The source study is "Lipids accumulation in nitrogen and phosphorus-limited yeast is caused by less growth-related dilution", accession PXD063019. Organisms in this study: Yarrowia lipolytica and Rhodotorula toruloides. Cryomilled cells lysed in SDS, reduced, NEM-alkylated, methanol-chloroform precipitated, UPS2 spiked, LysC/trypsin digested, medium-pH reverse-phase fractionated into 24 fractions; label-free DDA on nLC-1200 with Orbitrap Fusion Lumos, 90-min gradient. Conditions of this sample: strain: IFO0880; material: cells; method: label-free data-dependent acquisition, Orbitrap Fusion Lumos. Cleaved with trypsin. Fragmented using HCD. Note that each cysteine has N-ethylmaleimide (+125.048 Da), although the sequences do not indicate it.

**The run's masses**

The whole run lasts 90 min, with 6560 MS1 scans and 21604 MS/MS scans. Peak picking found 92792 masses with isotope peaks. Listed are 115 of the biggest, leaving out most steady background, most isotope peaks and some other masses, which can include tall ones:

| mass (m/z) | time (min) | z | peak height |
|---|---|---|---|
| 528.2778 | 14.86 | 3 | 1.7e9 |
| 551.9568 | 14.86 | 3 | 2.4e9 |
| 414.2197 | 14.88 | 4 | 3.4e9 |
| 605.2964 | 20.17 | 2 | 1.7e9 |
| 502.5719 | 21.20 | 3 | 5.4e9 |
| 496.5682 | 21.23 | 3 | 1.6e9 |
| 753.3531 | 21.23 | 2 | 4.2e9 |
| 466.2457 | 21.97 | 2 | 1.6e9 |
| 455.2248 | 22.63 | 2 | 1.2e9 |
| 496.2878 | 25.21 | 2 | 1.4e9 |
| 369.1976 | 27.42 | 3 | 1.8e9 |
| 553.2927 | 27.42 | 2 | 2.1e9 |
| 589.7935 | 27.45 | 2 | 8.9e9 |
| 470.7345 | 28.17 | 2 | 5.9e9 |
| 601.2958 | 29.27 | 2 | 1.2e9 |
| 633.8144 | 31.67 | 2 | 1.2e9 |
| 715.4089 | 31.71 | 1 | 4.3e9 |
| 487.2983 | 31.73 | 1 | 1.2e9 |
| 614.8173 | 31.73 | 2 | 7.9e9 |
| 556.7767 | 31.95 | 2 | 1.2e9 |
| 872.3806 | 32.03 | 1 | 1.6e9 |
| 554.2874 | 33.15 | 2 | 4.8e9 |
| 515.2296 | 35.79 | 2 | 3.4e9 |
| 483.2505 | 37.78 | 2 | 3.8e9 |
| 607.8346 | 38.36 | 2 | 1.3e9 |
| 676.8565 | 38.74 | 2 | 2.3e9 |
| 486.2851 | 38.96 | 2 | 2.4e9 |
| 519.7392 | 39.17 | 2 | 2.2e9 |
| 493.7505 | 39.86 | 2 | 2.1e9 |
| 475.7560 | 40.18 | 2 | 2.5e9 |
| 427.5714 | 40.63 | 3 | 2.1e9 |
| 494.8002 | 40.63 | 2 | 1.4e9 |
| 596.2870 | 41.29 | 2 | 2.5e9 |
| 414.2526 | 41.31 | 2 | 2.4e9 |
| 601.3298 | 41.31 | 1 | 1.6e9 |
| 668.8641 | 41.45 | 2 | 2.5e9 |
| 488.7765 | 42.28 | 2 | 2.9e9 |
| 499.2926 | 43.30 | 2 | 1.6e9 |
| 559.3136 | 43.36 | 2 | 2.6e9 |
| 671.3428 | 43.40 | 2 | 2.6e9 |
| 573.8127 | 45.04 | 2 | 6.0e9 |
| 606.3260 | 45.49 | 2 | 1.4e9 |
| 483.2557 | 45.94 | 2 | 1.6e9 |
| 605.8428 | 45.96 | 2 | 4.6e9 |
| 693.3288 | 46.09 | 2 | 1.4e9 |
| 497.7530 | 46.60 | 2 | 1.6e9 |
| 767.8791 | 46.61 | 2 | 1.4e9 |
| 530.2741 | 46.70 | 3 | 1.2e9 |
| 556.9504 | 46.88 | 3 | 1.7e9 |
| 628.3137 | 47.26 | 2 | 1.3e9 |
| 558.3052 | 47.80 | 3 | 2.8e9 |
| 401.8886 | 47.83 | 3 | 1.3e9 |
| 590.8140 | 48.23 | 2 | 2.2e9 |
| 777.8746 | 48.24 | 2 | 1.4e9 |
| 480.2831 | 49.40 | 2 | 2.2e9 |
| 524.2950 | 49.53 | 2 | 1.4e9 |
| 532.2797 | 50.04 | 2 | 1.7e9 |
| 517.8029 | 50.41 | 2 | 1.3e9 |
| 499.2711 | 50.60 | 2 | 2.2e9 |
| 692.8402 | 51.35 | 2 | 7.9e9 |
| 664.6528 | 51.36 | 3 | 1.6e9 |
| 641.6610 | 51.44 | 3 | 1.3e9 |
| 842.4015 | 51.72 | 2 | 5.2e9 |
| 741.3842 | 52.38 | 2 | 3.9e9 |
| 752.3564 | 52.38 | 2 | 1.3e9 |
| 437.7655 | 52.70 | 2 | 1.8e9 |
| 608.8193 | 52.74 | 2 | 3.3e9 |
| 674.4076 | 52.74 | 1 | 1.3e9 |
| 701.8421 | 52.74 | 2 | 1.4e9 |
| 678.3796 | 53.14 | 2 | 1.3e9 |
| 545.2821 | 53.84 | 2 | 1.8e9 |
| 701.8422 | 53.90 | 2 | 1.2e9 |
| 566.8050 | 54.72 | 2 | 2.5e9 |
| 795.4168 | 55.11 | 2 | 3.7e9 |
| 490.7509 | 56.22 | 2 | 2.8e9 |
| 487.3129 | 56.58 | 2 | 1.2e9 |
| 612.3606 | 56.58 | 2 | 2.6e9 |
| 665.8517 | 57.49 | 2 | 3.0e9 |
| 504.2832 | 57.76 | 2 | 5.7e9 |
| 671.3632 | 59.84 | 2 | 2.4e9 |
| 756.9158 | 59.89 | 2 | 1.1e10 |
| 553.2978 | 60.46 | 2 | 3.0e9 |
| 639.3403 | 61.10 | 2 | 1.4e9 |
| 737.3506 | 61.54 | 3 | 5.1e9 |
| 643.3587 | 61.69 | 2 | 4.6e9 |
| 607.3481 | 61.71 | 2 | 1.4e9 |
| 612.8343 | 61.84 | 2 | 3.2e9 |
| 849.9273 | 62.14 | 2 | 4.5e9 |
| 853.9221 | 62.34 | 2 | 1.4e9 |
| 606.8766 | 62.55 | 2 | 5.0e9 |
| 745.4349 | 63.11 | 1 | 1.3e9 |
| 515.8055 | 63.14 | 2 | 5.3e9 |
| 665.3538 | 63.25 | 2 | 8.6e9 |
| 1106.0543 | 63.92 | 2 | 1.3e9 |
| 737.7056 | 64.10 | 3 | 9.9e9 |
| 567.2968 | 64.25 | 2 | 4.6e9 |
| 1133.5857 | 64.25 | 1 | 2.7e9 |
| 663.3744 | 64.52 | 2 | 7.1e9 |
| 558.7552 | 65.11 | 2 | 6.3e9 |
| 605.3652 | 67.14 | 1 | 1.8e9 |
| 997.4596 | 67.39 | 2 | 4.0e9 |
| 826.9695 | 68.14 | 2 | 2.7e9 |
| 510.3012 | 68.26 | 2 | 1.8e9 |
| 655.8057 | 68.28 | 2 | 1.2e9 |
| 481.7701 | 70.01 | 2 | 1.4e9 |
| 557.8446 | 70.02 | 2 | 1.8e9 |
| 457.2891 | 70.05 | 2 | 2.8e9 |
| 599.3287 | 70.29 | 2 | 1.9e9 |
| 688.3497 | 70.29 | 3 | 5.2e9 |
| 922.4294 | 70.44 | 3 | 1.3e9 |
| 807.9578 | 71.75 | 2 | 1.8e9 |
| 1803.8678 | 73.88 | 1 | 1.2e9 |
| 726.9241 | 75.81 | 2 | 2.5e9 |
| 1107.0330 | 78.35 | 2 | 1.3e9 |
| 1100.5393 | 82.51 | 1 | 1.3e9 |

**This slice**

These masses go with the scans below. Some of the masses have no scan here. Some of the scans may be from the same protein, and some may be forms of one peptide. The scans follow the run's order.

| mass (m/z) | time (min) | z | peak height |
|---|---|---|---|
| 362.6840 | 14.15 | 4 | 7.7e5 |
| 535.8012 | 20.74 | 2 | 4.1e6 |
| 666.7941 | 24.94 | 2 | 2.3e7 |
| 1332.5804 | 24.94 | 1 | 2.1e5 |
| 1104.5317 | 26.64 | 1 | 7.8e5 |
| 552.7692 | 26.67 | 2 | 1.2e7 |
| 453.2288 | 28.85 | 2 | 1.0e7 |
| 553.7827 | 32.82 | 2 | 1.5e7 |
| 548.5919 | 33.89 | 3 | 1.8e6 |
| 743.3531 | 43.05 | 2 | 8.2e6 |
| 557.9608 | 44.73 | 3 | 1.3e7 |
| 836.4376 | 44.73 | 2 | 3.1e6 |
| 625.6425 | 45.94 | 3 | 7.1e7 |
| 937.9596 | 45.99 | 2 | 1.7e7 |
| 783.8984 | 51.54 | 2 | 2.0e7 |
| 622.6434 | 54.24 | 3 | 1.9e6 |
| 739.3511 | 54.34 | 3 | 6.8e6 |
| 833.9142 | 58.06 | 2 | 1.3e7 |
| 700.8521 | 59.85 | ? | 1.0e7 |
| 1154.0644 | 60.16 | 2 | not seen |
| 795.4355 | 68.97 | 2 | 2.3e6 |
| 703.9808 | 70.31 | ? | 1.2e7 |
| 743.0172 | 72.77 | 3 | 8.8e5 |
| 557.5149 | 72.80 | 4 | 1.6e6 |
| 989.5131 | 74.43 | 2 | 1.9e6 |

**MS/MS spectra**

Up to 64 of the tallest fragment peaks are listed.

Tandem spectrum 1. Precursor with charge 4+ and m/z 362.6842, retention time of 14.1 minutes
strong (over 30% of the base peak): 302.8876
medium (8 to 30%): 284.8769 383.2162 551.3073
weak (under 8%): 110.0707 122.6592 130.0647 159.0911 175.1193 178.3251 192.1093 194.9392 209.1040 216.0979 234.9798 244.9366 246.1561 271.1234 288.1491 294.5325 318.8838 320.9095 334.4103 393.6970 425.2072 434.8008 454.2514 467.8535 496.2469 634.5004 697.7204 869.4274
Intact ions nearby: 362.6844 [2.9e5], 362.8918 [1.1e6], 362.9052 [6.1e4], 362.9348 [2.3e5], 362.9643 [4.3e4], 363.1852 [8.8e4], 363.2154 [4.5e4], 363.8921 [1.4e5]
Assigned peaks: 175.12 y1 +R, 246.16 y2 +A, 383.22 y3 +H, 192.11 y3 2+, 454.25 y4 +A, 551.31 y5 +P, 288.15 b2 +MR, 425.21 b3 +H, 496.25 b4 +A, 271.12 b2-NH3, 110.07 immonium H, 159.09 immonium W
Leading candidate: MRHAWSQPAHAR
Certainty: 0.98

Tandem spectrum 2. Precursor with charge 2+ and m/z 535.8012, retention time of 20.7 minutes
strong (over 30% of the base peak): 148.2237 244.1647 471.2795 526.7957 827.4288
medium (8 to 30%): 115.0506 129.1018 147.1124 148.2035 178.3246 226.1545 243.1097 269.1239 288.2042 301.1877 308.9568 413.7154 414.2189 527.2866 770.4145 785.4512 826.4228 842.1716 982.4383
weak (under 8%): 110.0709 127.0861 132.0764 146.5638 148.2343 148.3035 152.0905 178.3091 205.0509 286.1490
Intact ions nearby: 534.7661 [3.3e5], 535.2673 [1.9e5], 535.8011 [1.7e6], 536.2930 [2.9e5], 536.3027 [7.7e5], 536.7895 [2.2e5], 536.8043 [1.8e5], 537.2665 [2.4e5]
Assigned peaks: 147.11 y1 +K, 244.16 y2 +P, 301.19 y3 +G, 785.45 y9, 471.28 y10 2+ +R, 286.15 b2 +ER, 770.41 b8, 827.43 b9 +G, 414.22 b9 2+, 129.10 y1-H2O, 226.15 y2-H2O, 269.12 b2-NH3, 526.80 parent-H2O 2+, 527.29 parent-NH3 2+
Leading candidate: ERVGASGLGPK
Certainty: 0.85

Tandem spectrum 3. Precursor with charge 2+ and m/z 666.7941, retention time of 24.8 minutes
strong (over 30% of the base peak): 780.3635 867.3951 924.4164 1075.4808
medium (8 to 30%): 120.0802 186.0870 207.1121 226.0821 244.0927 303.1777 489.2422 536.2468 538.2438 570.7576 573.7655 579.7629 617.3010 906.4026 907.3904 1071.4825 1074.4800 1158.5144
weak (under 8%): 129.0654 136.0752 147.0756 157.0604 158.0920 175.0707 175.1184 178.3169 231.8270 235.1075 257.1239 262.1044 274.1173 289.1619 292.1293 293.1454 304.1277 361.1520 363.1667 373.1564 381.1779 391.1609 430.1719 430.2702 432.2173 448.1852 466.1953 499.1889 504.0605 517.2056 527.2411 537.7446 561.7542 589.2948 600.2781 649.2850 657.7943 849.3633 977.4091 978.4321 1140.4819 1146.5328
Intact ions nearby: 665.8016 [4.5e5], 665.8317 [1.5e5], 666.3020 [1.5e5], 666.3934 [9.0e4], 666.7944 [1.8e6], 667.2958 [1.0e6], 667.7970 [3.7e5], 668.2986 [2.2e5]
Assigned peaks: 175.12 y1 +R, 303.18 y2 +Q, 432.22 y3 +E, 489.24 y4 +G, 617.30 y5 +Q, 780.36 y6 +Y, 867.40 y7 +S, 924.42 y8 +G, 1071.48 y9 +F, 536.25 y9 2+, 1158.51 y10 +S, 579.76 y10 2+, 175.07 b2 +SS, 262.10 b3 +S, 466.20 b5 +FG, 158.09 y1-NH3, 600.28 y5-NH3, 906.40 y8-H2O, 907.39 y8-NH3, 527.24 y9-H2O 2+, 570.76 y10-H2O 2+, 157.06 b2-H2O, 244.09 b3-H2O, 391.16 b4-H2O, 448.19 b5-H2O, 147.08 a2, 657.79 parent-H2O 2+, 186.09 int(QG), 207.11 int(SF-CO), 235.11 int(SF), 292.13 int(YQ), 120.08 immonium F, 136.08 immonium Y
Leading candidate: SSSFGSYQGEQR
Certainty: 0.99

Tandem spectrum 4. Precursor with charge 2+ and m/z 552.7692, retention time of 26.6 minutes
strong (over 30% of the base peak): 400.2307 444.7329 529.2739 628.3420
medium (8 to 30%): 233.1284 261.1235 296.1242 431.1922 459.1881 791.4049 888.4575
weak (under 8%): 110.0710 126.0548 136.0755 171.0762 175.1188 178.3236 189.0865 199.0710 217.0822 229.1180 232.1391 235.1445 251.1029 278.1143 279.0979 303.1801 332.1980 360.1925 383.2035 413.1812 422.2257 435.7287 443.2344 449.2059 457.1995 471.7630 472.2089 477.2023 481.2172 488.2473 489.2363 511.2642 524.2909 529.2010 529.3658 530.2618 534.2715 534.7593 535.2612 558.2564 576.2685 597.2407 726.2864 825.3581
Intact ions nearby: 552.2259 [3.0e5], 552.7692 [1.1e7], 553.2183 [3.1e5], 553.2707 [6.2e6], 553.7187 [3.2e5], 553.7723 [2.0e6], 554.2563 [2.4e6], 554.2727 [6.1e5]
Assigned peaks: 175.12 y1 +R, 232.14 y2 +G, 303.18 y3 +A, 400.23 y4 +P, 529.27 y5 +E, 628.34 y6 +V, 791.40 y7 +Y, 888.46 y8 +P, 444.73 y8 2+, 488.25 y9 2+ +S, 217.08 b2 +ES, 477.20 b4 +PY, 576.27 b5 +V, 383.20 y4-NH3, 511.26 y5-H2O, 435.73 y8-H2O 2+, 199.07 b2-H2O, 296.12 b3-H2O, 459.19 b4-H2O, 558.26 b5-H2O, 189.09 a2, 449.21 a4, 229.12 int(VE), 233.13 int(PY-CO), 261.12 int(PY), 360.19 int(PYV), 489.24 int(PYVE), 136.08 immonium Y
Leading candidate: ESPYVEPAGR
Certainty: 0.99

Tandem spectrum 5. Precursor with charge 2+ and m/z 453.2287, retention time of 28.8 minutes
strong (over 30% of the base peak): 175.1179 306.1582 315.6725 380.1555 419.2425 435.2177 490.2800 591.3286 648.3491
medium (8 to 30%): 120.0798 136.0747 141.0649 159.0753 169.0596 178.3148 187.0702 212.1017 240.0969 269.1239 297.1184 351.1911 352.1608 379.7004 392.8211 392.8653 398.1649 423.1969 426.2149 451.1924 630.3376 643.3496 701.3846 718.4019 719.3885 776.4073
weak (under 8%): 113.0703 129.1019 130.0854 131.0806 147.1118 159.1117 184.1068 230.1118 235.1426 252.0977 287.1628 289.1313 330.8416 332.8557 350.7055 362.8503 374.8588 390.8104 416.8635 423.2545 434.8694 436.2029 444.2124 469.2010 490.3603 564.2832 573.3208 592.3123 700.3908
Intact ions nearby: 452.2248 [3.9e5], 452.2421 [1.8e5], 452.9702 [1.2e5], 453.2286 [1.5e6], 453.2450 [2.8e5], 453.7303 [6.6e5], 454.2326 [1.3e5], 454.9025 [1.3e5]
Assigned peaks: 175.12 y1 +R, 306.16 y2 +M, 419.24 y3 +L, 490.28 y4 +A, 591.33 y5 +T, 648.35 y6 +G, 719.39 y7 +A, 776.41 y8 +G, 187.07 b2 +EG, 289.13 y2-NH3, 573.32 y5-H2O, 287.16 y5-H2O 2+, 630.34 y6-H2O, 315.67 y6-H2O 2+, 701.38 y7-H2O, 351.19 y7-H2O 2+, 379.70 y8-H2O 2+, 169.06 b2-H2O, 240.10 b3-H2O, 297.12 b4-H2O, 398.16 b5-H2O, 469.20 b6-H2O, 159.08 a2, 230.11 a3
Leading candidate: EGAGTALMR
Certainty: 0.99

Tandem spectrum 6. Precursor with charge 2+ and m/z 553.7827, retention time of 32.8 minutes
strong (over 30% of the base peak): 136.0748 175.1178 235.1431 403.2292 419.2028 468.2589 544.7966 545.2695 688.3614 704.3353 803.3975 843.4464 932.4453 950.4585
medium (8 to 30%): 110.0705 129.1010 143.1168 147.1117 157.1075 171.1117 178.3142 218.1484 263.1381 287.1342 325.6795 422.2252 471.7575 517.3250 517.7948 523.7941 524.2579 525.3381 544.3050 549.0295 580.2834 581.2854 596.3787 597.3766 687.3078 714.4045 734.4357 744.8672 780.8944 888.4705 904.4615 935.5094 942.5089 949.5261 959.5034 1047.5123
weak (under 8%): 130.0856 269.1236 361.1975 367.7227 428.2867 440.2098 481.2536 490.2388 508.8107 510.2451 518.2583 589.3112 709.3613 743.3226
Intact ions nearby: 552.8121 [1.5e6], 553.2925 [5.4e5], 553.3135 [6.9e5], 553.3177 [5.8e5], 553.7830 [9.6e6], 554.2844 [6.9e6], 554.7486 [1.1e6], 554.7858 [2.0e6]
Assigned peaks: 175.12 y1 +R, 403.23 y3 +VE, 518.26 y4 +D, 688.36 y6 +AV, 950.46 y8 +FD, 419.20 b3 +RFD, 490.24 b4 +A, 589.31 b5 +V, 704.34 b6 +D, 803.40 b7 +V, 932.45 b8 +E, 157.11 y1-H2O, 287.13 y2-NH3, 687.31 b6-NH3, 545.27 parent-NH3 2+, 143.12 int(AV-CO), 171.11 int(AV)
Leading candidate: RFDAVDVER
Certainty: 0.99

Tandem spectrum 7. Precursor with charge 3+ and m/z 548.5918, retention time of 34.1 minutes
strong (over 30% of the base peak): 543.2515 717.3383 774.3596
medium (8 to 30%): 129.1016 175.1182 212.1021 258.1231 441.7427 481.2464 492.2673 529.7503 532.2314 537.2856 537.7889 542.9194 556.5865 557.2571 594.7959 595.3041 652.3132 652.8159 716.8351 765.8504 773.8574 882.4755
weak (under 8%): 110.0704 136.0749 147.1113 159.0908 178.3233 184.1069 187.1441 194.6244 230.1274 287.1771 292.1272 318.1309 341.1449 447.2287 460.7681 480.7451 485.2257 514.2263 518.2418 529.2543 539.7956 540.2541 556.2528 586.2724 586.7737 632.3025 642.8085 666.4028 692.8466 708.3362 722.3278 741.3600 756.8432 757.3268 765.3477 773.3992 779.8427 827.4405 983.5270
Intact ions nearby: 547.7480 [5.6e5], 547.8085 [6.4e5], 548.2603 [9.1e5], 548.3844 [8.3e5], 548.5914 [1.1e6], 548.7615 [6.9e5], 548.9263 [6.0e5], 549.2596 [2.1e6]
Assigned peaks: 175.12 y1 +R, 287.18 y4 2+ +ELR, 480.75 y8 2+, 537.29 y9 2+ +L, 594.80 y10 2+ +D, 652.31 y11 2+ +D, 716.84 y12 2+ +E, 773.86 y13 2+ +N, 212.10 b2 +PN, 341.14 b3 +E, 765.35 y13-NH3 2+, 184.11 a2, 542.92 parent-NH3 3+, 481.25 y8 2+ 13C
Leading candidate: PNEDDLANSDELRR
Certainty: 0.99

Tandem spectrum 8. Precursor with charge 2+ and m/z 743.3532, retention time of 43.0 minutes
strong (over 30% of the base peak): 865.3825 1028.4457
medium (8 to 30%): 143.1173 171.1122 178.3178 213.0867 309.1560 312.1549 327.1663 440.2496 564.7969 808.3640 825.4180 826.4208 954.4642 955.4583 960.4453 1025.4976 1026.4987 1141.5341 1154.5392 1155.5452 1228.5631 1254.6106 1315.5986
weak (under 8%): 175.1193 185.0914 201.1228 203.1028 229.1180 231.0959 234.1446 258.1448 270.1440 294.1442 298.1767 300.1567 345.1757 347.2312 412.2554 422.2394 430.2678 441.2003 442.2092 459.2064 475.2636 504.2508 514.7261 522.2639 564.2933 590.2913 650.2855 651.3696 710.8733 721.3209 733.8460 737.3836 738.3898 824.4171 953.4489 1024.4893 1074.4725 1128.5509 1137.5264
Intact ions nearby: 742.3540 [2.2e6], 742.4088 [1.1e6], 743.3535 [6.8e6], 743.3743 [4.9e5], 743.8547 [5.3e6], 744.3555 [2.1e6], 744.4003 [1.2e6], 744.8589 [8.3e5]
Assigned peaks: 175.12 y1 +R, 475.26 y4 +QTA, 590.29 y5 +D, 721.32 y6 +M, 808.36 y7 +S, 865.38 y8 +G, 1028.45 y9 +Y, 514.73 y9 2+, 1141.53 y10 +I, 1228.56 y11 +S, 1315.60 y12 +S, 171.11 b2 +AV, 258.14 b3 +S, 345.18 b4 +S, 327.17 b4-H2O, 440.25 b5-H2O, 143.12 a2, 201.12 int(SI)
Leading candidate: AVSSIYGSMDQTAR
Certainty: 0.99

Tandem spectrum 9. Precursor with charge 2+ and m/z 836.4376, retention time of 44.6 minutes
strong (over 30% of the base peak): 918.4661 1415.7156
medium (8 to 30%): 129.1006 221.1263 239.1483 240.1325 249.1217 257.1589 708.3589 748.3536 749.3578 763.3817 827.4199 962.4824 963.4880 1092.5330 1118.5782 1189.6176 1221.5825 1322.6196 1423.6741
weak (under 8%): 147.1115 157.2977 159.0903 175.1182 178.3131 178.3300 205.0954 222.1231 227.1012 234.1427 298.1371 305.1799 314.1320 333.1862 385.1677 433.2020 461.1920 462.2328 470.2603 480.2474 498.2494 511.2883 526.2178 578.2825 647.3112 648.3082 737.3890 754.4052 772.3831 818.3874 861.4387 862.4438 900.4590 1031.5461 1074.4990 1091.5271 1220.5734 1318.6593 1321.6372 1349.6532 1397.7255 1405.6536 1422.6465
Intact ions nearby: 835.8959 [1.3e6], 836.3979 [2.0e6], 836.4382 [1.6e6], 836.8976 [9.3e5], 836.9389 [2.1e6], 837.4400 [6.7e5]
Assigned peaks: 147.11 y1 +K, 234.14 y2 +S, 305.18 y3 +A, 578.28 y5 +SW, 918.47 y9, 1031.55 y10 +L, 1118.58 y11 +S, 1189.62 y12 +A, 1318.66 y13 +E, 1415.72 y14 +P, 708.36 y14 2+, 772.38 y15 2+ +Q, 257.16 b2 +KQ, 754.41 b7, 763.38 b15 2+, 129.10 y1-H2O, 900.46 y9-H2O, 239.15 b2-H2O, 240.13 b2-NH3, 737.39 b7-NH3, 827.42 parent-H2O 2+, 227.10 int(PE), 298.14 int(PEA), 385.17 int(PEAS), 498.25 int(PEASL), 159.09 immonium W
Leading candidate: KQPEASLPATASWASK
Certainty: 0.99

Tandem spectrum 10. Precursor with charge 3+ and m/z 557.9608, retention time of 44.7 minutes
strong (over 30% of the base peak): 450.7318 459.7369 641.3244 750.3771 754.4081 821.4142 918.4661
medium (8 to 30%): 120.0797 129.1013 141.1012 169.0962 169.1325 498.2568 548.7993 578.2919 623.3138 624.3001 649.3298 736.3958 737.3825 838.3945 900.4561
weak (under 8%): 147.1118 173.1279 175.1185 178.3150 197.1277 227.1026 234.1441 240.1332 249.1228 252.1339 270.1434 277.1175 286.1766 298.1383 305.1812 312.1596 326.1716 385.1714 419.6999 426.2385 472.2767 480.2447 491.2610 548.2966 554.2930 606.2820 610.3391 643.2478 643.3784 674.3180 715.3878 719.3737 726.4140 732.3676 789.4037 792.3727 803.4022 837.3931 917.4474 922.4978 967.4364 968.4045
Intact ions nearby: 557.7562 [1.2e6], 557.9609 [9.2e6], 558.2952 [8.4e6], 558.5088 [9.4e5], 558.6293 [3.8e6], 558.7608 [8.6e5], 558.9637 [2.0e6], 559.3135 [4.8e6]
The same neutral mass as scan 9, at another charge and at about the same time. Shared peaks include scan 9's b7, y1, y2, y3, y5 and y9.
Assigned peaks: 147.11 y1 +K, 234.14 y2 +S, 305.18 y3 +A, 491.26 y4 +W, 578.29 y5 +S, 649.33 y6 +A, 750.38 y7 +T, 821.41 y8 +A, 918.47 y9 +P, 459.74 y9 2+, 554.29 b5, 641.32 b6 +S, 754.41 b7 +L, 426.24 b8 2+ +P, 922.50 b9 +A, 129.10 y1-H2O, 732.37 y7-H2O, 803.40 y8-H2O, 900.46 y9-H2O, 450.73 y9-H2O 2+, 240.13 b2-NH3, 120.08 b2-H2O 2+, 169.10 b3-NH3 2+, 623.31 b6-H2O, 624.30 b6-NH3, 312.16 b6-H2O 2+, 736.40 b7-H2O, 737.38 b7-NH3, 726.41 a7, 227.10 int(PE), 252.13 int(PAT-H2O), 270.14 int(PAT), 298.14 int(PEA), 385.17 int(PEAS), 498.26 int(PEASL)
Leading candidate: KQPEASLPATASWASK
Certainty: 0.99

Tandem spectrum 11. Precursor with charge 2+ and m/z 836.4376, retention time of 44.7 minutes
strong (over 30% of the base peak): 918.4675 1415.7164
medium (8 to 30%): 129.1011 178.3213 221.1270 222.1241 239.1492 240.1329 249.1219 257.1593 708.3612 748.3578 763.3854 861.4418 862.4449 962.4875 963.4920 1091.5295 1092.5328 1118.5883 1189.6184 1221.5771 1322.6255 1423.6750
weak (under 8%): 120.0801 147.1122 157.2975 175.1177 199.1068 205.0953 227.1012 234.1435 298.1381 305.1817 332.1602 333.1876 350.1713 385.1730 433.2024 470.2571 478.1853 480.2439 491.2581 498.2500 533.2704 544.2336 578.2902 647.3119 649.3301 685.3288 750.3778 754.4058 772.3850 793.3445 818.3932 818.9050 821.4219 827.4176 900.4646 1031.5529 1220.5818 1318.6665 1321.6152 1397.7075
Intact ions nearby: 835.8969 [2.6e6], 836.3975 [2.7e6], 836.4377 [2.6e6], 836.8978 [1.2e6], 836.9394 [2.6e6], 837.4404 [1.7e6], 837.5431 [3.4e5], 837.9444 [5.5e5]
The same precursor as scan 9 and at about the same time. Recurring here: that scan's y9, y10, y11, y12, y13, y14, y14 2+ and y15 2+.
Assigned peaks: 147.11 y1 +K, 234.14 y2 +S, 305.18 y3 +A, 491.26 y4 +W, 578.29 y5 +S, 649.33 y6 +A, 750.38 y7 +T, 821.42 y8 +A, 918.47 y9 +P, 1031.55 y10 +L, 1118.59 y11 +S, 1189.62 y12 +A, 1318.67 y13 +E, 1415.72 y14 +P, 708.36 y14 2+, 772.39 y15 2+ +Q, 257.16 b2 +KQ, 754.41 b7, 763.39 b15 2+, 129.10 y1-H2O, 900.46 y9-H2O, 1397.71 y14-H2O, 239.15 b2-H2O, 240.13 b2-NH3, 827.42 parent-H2O 2+, 199.11 int(PE-CO), 227.10 int(PE), 298.14 int(PEA), 385.17 int(PEAS)
Leading candidate: KQPEASLPATASWASK
Certainty: 0.99

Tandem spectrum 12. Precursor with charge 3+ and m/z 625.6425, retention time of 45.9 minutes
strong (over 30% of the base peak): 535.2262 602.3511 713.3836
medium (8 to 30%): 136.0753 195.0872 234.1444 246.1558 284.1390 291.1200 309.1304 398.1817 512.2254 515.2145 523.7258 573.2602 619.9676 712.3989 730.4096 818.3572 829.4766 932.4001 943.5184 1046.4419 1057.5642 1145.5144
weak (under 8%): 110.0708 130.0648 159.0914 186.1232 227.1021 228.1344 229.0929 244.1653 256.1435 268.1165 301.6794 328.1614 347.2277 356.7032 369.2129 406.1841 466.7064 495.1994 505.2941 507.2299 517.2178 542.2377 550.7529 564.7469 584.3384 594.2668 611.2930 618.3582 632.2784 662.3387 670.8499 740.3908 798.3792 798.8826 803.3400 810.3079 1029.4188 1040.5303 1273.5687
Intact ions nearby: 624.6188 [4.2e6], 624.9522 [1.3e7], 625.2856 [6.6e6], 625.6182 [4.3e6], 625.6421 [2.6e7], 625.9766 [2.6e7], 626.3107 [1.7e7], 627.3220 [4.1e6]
Assigned peaks: 234.14 y2 +SK, 347.23 y3 +L, 505.29 y5 +GT, 602.35 y6 +P, 301.68 y6 2+, 730.41 y7 +Q, 829.48 y8 +V, 943.52 y9 +N, 1057.56 y10 +N, 670.85 y12 2+ +PW, 195.09 b2 +HG, 309.13 b3 +N, 406.18 b4 +P, 535.23 b5 +E, 268.12 b5 2+, 632.28 b6 +P, 818.36 b7 +W, 932.40 b8 +N, 466.71 b8 2+, 1046.44 b9 +N, 523.73 b9 2+, 1145.51 b10 +V, 573.26 b10 2+, 1273.57 b11 +Q, 584.34 y6-H2O, 712.40 y7-H2O, 713.38 y7-NH3, 356.70 y7-H2O 2+, 1040.53 y10-NH3, 662.34 y12-NH3 2+, 291.12 b3-H2O, 517.22 b5-H2O, 1029.42 b9-NH3, 515.21 b9-NH3 2+, 564.75 b10-NH3 2+, 507.23 a5, 619.97 parent-NH3 3+, 227.10 int(PE), 228.13 int(VQ), 229.09 int(NN), 256.14 int(PW-CO), 284.14 int(PW), 328.16 int(NNV), 369.21 int(PGTL), 398.18 int(PWN), 512.23 int(PWNN), 611.29 int(PWNNV), 110.07 immonium H, 159.09 immonium W
Leading candidate: HGNPEPWNNVQPGTLSK
Certainty: 0.99

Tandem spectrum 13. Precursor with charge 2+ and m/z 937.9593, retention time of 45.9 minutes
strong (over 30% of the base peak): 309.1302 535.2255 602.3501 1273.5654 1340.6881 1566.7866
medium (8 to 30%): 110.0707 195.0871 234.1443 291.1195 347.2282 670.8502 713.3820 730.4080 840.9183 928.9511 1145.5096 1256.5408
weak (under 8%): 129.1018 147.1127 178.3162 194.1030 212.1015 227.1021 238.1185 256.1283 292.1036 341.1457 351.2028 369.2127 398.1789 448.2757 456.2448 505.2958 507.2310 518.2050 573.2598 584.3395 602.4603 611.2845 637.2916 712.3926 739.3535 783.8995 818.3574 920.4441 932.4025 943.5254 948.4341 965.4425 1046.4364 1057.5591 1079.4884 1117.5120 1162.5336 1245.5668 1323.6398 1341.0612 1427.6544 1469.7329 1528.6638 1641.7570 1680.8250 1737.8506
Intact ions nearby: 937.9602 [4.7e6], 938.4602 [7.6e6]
Same neutral mass as scan 12, in a different charge state and at about the same time. Recurring here: that scan's y2, y3, y5, y6, y7, y9, y10 and y12 2+.
Assigned peaks: 147.11 y1 +K, 234.14 y2 +S, 347.23 y3 +L, 448.28 y4 +T, 505.30 y5 +G, 602.35 y6 +P, 730.41 y7 +Q, 943.53 y9 +NV, 1057.56 y10 +N, 1340.69 y12 +PW, 670.85 y12 2+, 1469.73 y13 +E, 1566.79 y14 +P, 783.90 y14 2+, 1680.83 y15 +N, 840.92 y15 2+, 1737.85 y16 +G, 195.09 b2 +HG, 309.13 b3 +N, 535.23 b5 +PE, 818.36 b7 +PW, 932.40 b8 +N, 1046.44 b9 +N, 1145.51 b10 +V, 573.26 b10 2+, 1273.57 b11 +Q, 637.29 b11 2+, 1427.65 b13 +PG, 129.10 y1-H2O, 584.34 y6-H2O, 712.39 y7-H2O, 713.38 y7-NH3, 291.12 b3-H2O, 292.10 b3-NH3, 1256.54 b11-NH3, 507.23 a5, 1117.51 a10, 1245.57 a11, 928.95 parent-H2O 2+, 212.10 int(NP), 227.10 int(PE), 238.12 int(PGT-H2O), 256.13 int(PGT), 341.15 int(NPE), 369.21 int(PGTL), 398.18 int(PWN), 456.24 int(PGTLS), 739.35 int(PWNNVQ), 110.07 immonium H
Leading candidate: HGNPEPWNNVQPGTLSK
Certainty: 0.99

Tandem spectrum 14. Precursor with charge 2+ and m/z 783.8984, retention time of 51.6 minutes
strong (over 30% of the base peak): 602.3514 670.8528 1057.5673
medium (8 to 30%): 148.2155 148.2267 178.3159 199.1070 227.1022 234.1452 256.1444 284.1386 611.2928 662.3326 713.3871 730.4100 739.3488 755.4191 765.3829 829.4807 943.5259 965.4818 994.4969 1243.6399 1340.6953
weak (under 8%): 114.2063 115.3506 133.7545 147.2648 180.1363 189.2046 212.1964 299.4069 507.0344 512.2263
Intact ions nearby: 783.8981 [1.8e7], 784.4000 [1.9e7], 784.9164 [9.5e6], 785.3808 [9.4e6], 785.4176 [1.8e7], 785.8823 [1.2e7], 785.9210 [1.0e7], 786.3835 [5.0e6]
Compared with scan 13, this peptide measures about 308.12 Da lighter. Recurring here: scan 13's y2, y6, y7, y9, y10, y12 and y12 2+. Shifted by that mass: that scan's b5 to 227.10 (b2 here).
Assigned peaks: 234.15 y2 +SK, 602.35 y6, 730.41 y7 +Q, 829.48 y8 +V, 943.53 y9 +N, 1057.57 y10 +N, 1243.64 y11 +W, 1340.70 y12 +P, 670.85 y12 2+, 227.10 b2 +PE, 713.39 y7-NH3, 662.33 y12-NH3 2+, 199.11 a2, 256.14 int(PW-CO), 284.14 int(PW), 512.23 int(PWNN), 611.29 int(PWNNV), 739.35 int(PWNNVQ)
Leading candidate: PEPWNNVQPGTLSK
Certainty: 0.99

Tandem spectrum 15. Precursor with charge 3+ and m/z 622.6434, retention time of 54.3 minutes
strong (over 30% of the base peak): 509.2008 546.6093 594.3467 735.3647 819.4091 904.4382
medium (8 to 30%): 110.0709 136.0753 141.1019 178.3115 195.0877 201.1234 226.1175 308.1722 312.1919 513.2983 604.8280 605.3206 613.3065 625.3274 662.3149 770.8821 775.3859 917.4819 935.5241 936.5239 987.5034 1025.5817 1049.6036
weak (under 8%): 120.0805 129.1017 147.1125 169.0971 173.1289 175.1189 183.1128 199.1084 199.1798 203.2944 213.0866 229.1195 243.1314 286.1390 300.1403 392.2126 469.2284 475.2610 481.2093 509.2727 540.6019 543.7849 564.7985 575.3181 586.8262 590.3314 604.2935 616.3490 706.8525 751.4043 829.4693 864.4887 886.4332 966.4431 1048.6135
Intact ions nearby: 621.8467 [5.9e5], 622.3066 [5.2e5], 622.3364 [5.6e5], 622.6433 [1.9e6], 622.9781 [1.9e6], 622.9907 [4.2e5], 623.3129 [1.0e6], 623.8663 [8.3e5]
Assigned peaks: 147.11 y1 +K, 575.32 y6, 392.21 y8 2+ +HA, 987.50 y10 +GF, 543.78 y11 2+ +V, 625.33 y12 2+ +Y, 706.85 y13 2+ +Y, 735.36 y14 2+ +G, 770.88 y15 2+ +A, 819.41 y16 2+ +P, 546.61 y16 3+, 229.12 b2 +LD, 129.10 y1-H2O, 201.12 a2, 226.12 int(PAG), 110.07 immonium H, 120.08 immonium F, 136.08 immonium Y
Leading candidate: LDPAGYYVGFHATAAGQK
Certainty: 0.99

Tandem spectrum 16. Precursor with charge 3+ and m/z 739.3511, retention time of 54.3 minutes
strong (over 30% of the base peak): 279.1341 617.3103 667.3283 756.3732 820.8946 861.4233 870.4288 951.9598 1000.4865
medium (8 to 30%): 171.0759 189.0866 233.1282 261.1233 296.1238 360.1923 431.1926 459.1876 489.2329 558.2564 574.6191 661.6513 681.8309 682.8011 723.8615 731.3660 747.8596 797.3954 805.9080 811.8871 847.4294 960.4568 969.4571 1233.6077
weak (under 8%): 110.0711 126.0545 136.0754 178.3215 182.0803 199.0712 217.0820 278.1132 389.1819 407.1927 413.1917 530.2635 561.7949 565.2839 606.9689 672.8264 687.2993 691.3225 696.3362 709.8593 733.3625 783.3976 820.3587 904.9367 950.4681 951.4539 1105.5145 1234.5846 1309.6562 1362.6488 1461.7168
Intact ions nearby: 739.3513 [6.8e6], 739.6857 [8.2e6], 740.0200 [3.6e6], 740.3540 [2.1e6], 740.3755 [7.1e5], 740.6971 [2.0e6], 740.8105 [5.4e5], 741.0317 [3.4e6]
Assigned peaks: 182.08 y1 +Y, 279.13 y2 +P, 407.19 y3 +Q, 691.32 y5 +HF, 820.36 y6 +E, 756.37 y13 2+, 820.89 y14 2+ +E, 870.43 y15 2+ +V, 951.96 y16 2+ +Y, 1000.49 y17 2+ +P, 667.33 y17 3+, 696.34 y18 3+ +S, 217.08 b2 +ES, 969.46 b17 2+, 261.12 y2-H2O, 389.18 y3-H2O, 747.86 y13-NH3 2+, 811.89 y14-H2O 2+, 861.42 y15-H2O 2+, 199.07 b2-H2O, 296.12 b3-H2O, 459.19 b4-H2O, 558.26 b5-H2O, 687.30 b6-H2O, 960.46 b17-H2O 2+, 189.09 a2, 360.19 int(PYV), 413.19 int(HFQ), 489.23 int(PYVE), 110.07 immonium H, 136.08 immonium Y
Leading candidate: ESPYVEPAGRNPVEHFQPY
Certainty: 0.99

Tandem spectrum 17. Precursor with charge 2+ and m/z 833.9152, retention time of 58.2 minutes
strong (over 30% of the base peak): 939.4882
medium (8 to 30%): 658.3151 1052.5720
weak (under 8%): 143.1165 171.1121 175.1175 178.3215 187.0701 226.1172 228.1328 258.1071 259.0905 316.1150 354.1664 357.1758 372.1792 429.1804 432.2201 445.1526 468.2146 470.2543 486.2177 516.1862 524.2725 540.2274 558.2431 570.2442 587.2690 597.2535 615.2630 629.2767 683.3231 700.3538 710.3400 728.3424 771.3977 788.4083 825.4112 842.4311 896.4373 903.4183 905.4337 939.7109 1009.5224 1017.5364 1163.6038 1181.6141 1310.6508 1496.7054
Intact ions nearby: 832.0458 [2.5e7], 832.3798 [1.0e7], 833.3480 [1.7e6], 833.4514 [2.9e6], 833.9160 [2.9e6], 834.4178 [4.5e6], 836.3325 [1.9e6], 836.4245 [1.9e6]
Assigned peaks: 175.12 y1 +R, 432.22 y4 +GAE, 658.32 y6 +PE, 771.40 y7 +L, 842.43 y8 +A, 939.49 y9 +P, 470.25 y9 2+, 1052.57 y10 +L, 1181.61 y11 +E, 1310.65 y12 +E, 1496.71 y14 +GE, 171.11 b2 +AV, 228.13 b3 +G, 357.18 b4 +E, 486.22 b5 +E, 615.26 b6 +E, 728.34 b7 +L, 825.41 b8 +P, 896.44 b9 +A, 1009.52 b10 +L, 1163.60 y11-H2O, 468.21 b5-H2O, 597.25 b6-H2O, 710.34 b7-H2O, 143.12 a2, 587.27 a6, 700.35 a7, 187.07 int(GE), 258.11 int(EGA), 259.09 int(EE), 316.12 int(GEE), 445.15 int(GEEE)
Leading candidate: AVGEEELPALPEGAER
Certainty: 0.99

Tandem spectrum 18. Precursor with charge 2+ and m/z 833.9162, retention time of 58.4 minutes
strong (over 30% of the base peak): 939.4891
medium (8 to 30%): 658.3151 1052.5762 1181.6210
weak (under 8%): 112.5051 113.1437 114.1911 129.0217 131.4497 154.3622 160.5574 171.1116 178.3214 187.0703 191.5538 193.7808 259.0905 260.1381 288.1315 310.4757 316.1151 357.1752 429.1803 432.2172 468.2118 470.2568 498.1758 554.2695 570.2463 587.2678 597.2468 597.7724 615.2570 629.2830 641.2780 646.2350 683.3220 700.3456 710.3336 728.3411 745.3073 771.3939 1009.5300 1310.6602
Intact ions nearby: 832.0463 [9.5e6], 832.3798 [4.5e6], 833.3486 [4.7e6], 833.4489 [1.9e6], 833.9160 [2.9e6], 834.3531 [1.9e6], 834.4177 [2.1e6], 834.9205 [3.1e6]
Same precursor as scan 17 and at about the same time. The peaks in common include scan 17's y4, y6, y7, y9, y9 2+, y10, y11 and y12.
Assigned peaks: 432.22 y4, 658.32 y6 +PE, 771.39 y7 +L, 939.49 y9 +PA, 470.26 y9 2+, 1052.58 y10 +L, 1181.62 y11 +E, 1310.66 y12 +E, 171.11 b2 +AV, 357.18 b4 +GE, 615.26 b6 +EE, 728.34 b7 +L, 1009.53 b10 +PAL, 641.28 y6-NH3, 468.21 b5-H2O, 597.25 b6-H2O, 710.33 b7-H2O, 587.27 a6, 700.35 a7, 187.07 int(GE), 259.09 int(EE), 316.12 int(GEE)
Leading candidate: AVGEEELPALPEGAER
Certainty: 0.99

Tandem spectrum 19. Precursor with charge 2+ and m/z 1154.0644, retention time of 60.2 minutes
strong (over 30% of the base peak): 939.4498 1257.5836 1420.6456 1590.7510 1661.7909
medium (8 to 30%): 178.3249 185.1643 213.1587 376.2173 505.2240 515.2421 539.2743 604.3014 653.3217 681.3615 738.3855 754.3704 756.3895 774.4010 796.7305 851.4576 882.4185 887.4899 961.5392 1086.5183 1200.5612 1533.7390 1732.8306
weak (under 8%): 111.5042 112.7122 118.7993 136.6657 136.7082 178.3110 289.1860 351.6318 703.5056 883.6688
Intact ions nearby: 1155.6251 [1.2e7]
Assigned peaks: 289.19 y3 +AAK, 376.22 y4 +S, 539.27 y5 +Y, 653.32 y6 +N, 754.37 y7 +T, 882.42 y8 +Q, 939.45 y9 +G, 1086.52 y10 +F, 1200.56 y11 +N, 1257.58 y12 +G, 1420.65 y13 +Y, 1533.74 y14 +L, 1590.75 y15 +G, 1661.79 y16 +A, 1732.83 y17 +A, 213.16 b2 +VI, 774.40 b9, 887.49 b10 +L, 756.39 b9-H2O, 185.16 a2
Leading candidate: VISTSSAAGLYGNFGQTNYSAAK
Certainty: 0.99

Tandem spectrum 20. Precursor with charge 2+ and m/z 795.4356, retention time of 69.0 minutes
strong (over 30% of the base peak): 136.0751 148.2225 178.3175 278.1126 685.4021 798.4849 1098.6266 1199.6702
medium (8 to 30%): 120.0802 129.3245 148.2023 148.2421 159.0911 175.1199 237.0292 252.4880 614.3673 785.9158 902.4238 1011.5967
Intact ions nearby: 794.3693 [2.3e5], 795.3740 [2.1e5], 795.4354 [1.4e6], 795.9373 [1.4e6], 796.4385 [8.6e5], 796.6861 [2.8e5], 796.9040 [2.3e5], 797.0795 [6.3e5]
Assigned peaks: 175.12 y1 +R, 614.37 y6, 685.40 y7 +A, 798.48 y8 +I, 1011.60 y10 +NV, 1098.63 y11 +S, 1199.67 y12 +T, 278.11 b2 +YN, 136.08 immonium Y
Leading candidate: YNITSNVIAPLAASR
Certainty: 0.99

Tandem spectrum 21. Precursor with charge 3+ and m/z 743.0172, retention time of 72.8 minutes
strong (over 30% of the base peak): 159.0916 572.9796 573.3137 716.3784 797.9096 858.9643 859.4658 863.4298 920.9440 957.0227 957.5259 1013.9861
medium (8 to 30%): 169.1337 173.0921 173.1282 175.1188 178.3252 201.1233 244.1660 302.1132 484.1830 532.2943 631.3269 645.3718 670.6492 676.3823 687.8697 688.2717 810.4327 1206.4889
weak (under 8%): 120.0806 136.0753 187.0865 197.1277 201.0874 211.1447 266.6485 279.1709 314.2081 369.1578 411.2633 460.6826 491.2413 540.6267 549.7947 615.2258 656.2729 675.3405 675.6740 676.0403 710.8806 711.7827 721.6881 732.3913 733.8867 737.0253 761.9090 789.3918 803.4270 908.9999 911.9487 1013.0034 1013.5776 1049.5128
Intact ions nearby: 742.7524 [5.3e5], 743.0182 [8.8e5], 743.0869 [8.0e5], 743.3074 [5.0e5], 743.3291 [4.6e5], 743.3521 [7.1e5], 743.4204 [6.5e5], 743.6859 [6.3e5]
Assigned peaks: 175.12 y1 +R, 549.79 y9 2+, 631.33 y10 2+ +Y, 687.87 y11 2+ +I, 716.38 y12 2+ +G, 797.91 y13 2+ +Y, 863.43 y14 2+ +M, 920.94 y15 2+ +D, 1013.99 y16 2+ +W, 1049.51 y17 2+ +A, 201.09 b2 +EA, 789.39 y13-NH3 2+, 369.16 b3-H2O, 484.18 b4-H2O, 615.23 b5-H2O, 173.09 a2, 302.11 int(WD), 120.08 immonium F, 136.08 immonium Y, 159.09 immonium W
Leading candidate: EAWDMYGIYFTGHPDLRR
Certainty: 0.99

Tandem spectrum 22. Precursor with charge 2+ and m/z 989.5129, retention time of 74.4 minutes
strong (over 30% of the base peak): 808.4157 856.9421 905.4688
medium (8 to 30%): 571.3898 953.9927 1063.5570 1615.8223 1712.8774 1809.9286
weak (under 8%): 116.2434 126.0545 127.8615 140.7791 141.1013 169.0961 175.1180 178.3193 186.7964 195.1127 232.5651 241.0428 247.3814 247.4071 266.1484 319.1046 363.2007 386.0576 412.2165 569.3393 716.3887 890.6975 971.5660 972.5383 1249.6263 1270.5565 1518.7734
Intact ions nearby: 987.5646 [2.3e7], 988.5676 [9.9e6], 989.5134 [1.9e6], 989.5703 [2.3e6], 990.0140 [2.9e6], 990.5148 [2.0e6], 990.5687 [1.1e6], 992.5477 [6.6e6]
Assigned peaks: 175.12 y1 +R, 569.34 y5, 1063.56 y9, 1249.63 y10 +W, 1518.77 y13 +PTA, 1615.82 y14 +P, 808.42 y14 2+, 1712.88 y15 +P, 856.94 y15 2+, 1809.93 y16 +P, 905.47 y16 2+, 953.99 y17 2+ +P, 169.10 b2 +AP, 266.15 b3 +P, 363.20 b4 +P, 141.10 a2, 195.11 int(PP)
Leading candidate: APPPPPTAWPAYYPPSLR
Certainty: 0.99

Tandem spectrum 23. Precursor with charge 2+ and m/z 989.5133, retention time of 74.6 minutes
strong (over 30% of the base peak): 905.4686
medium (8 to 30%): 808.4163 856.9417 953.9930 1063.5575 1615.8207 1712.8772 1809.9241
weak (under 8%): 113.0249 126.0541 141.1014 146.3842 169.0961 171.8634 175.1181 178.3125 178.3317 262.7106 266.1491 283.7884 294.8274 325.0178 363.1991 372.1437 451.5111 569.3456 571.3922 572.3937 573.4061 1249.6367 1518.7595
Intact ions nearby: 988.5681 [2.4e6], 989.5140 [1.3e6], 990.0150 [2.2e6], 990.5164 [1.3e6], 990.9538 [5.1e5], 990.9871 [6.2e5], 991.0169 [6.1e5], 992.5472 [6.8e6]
The same precursor as scan 22 and at about the same time. The peaks in common include scan 22's y13, y14, y14 2+, y15, y15 2+, y16, y16 2+ and y17 2+.
Assigned peaks: 175.12 y1 +R, 569.35 y5, 1063.56 y9, 1249.64 y10 +W, 1518.76 y13 +PTA, 1615.82 y14 +P, 808.42 y14 2+, 1712.88 y15 +P, 856.94 y15 2+, 1809.92 y16 +P, 905.47 y16 2+, 953.99 y17 2+ +P, 169.10 b2 +AP, 266.15 b3 +P, 363.20 b4 +P, 141.10 a2
Leading candidate: APPPPPTAWPAYYPPSLR
Certainty: 0.99

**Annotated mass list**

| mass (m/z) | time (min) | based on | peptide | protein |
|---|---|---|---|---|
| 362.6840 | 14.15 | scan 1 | MRHAWSQPAHAR | CCR4-NOT transcription complex subunit 4 (A0A2T0ADJ2) |
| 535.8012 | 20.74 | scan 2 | ERVGASGLGPK | Mitochondrial PGP phosphatase-domain containing protein (A0A2S9ZYD4) |
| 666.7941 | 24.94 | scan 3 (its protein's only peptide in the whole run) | SSSFGSYQGEQR | VASt domain-containing protein (A0A0K3CJ17) (rests on one peptide) |
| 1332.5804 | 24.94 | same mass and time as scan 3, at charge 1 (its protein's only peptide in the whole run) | SSSFGSYQGEQR | VASt domain-containing protein (A0A0K3CJ17) (rests on one peptide) |
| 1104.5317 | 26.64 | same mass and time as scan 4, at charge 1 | ESPYVEPAGR | NADH:ubiquinone oxidoreductase 30kDa subunit domain-containing protein (A0A2S9ZWC2) |
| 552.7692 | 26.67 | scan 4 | ESPYVEPAGR | NADH:ubiquinone oxidoreductase 30kDa subunit domain-containing protein (A0A2S9ZWC2) |
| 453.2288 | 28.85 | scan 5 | EGAGTALMR | Mitochondrial PGP phosphatase-domain containing protein (A0A2S9ZYD4) |
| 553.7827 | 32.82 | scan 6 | RFDAVDVER | Mitochondrial PGP phosphatase-domain containing protein (A0A2S9ZYD4) |
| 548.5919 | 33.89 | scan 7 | PNEDDLANSDELRR | Mitochondrial PGP phosphatase-domain containing protein (A0A2S9ZYD4) |
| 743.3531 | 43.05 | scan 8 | AVSSIYGSMDQTAR | RNA helicase (A0A0K3C806) |
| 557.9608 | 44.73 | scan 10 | KQPEASLPATASWASK | CCR4-NOT transcription complex subunit 4 (A0A2T0ADJ2) |
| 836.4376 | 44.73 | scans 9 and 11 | KQPEASLPATASWASK | CCR4-NOT transcription complex subunit 4 (A0A2T0ADJ2) |
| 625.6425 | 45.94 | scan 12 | HGNPEPWNNVQPGTLSK | NADH dehydrogenase [ubiquinone] 1 alpha subcomplex subunit 4 (A0A0K3CE64) |
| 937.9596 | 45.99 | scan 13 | HGNPEPWNNVQPGTLSK | NADH dehydrogenase [ubiquinone] 1 alpha subcomplex subunit 4 (A0A0K3CE64) |
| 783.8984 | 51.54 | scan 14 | PEPWNNVQPGTLSK | NADH dehydrogenase [ubiquinone] 1 alpha subcomplex subunit 4 (A0A0K3CE64) |
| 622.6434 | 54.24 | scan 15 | LDPAGYYVGFHATAAGQK | Proteasome subunit alpha type (A0A061B9G7) |
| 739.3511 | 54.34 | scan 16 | ESPYVEPAGRNPVEHFQPY | NADH:ubiquinone oxidoreductase 30kDa subunit domain-containing protein (A0A2S9ZWC2) |
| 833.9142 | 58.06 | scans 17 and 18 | AVGEEELPALPEGAER | RNA helicase (A0A0K3C806) |
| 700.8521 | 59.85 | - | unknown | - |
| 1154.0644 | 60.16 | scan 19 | VISTSSAAGLYGNFGQTNYSAAK | MFE2 |
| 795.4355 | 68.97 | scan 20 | YNITSNVIAPLAASR | MFE2 |
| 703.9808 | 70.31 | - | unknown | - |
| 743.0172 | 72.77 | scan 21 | EAWDMYGIYFTGHPDLRR | NADH:ubiquinone oxidoreductase 30kDa subunit domain-containing protein (A0A2S9ZWC2) |
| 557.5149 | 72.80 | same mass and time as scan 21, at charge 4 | EAWDMYGIYFTGHPDLRR | NADH:ubiquinone oxidoreductase 30kDa subunit domain-containing protein (A0A2S9ZWC2) |
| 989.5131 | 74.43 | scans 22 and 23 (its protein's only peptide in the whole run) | APPPPPTAWPAYYPPSLR | Uncharacterized protein (A0A2T0A7G1) (rests on one peptide) |

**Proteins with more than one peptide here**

- Scans 1, 9, 10 and 11: 2 peptides of CCR4-NOT transcription complex subunit 4 (AAT19DRAFT_13089, A0A2T0ADJ2). These scans cover residues 1-12 and 444-459 of its 1042 residues.
- Scans 2, 5, 6 and 7: 4 peptides of Mitochondrial PGP phosphatase-domain containing protein (AAT19DRAFT_10900, A0A2S9ZYD4). These scans cover residues 57-70, 225-233, 316-324 and 345-355 of its 365 residues.
- Scans 4, 16 and 21: 3 peptides of NADH:ubiquinone oxidoreductase 30kDa subunit domain-containing protein (AAT19DRAFT_11702, A0A2S9ZWC2). These scans cover residues 50-68 and 182-199 of its 289 residues.
- Scans 8, 17 and 18: 2 peptides of RNA helicase (FGENESH: predicted gene_2.18, A0A0K3C806). These scans cover residues 456-469 and 735-750 of its 1021 residues.
- Scans 12, 13 and 14: 2 peptides of NADH dehydrogenase [ubiquinone] 1 alpha subcomplex subunit 4 (FGENESH: predicted gene_2.501, A0A0K3CE64). These scans cover residues 73-89 of its 107 residues.
- Scans 19 and 20: 2 peptides of Peroxisomal hydratase-dehydrogenase-epimerase (MFE2, Q9P4D9, Yarrowia lipolytica). These scans cover residues 150-172 and 189-203 of its 901 residues.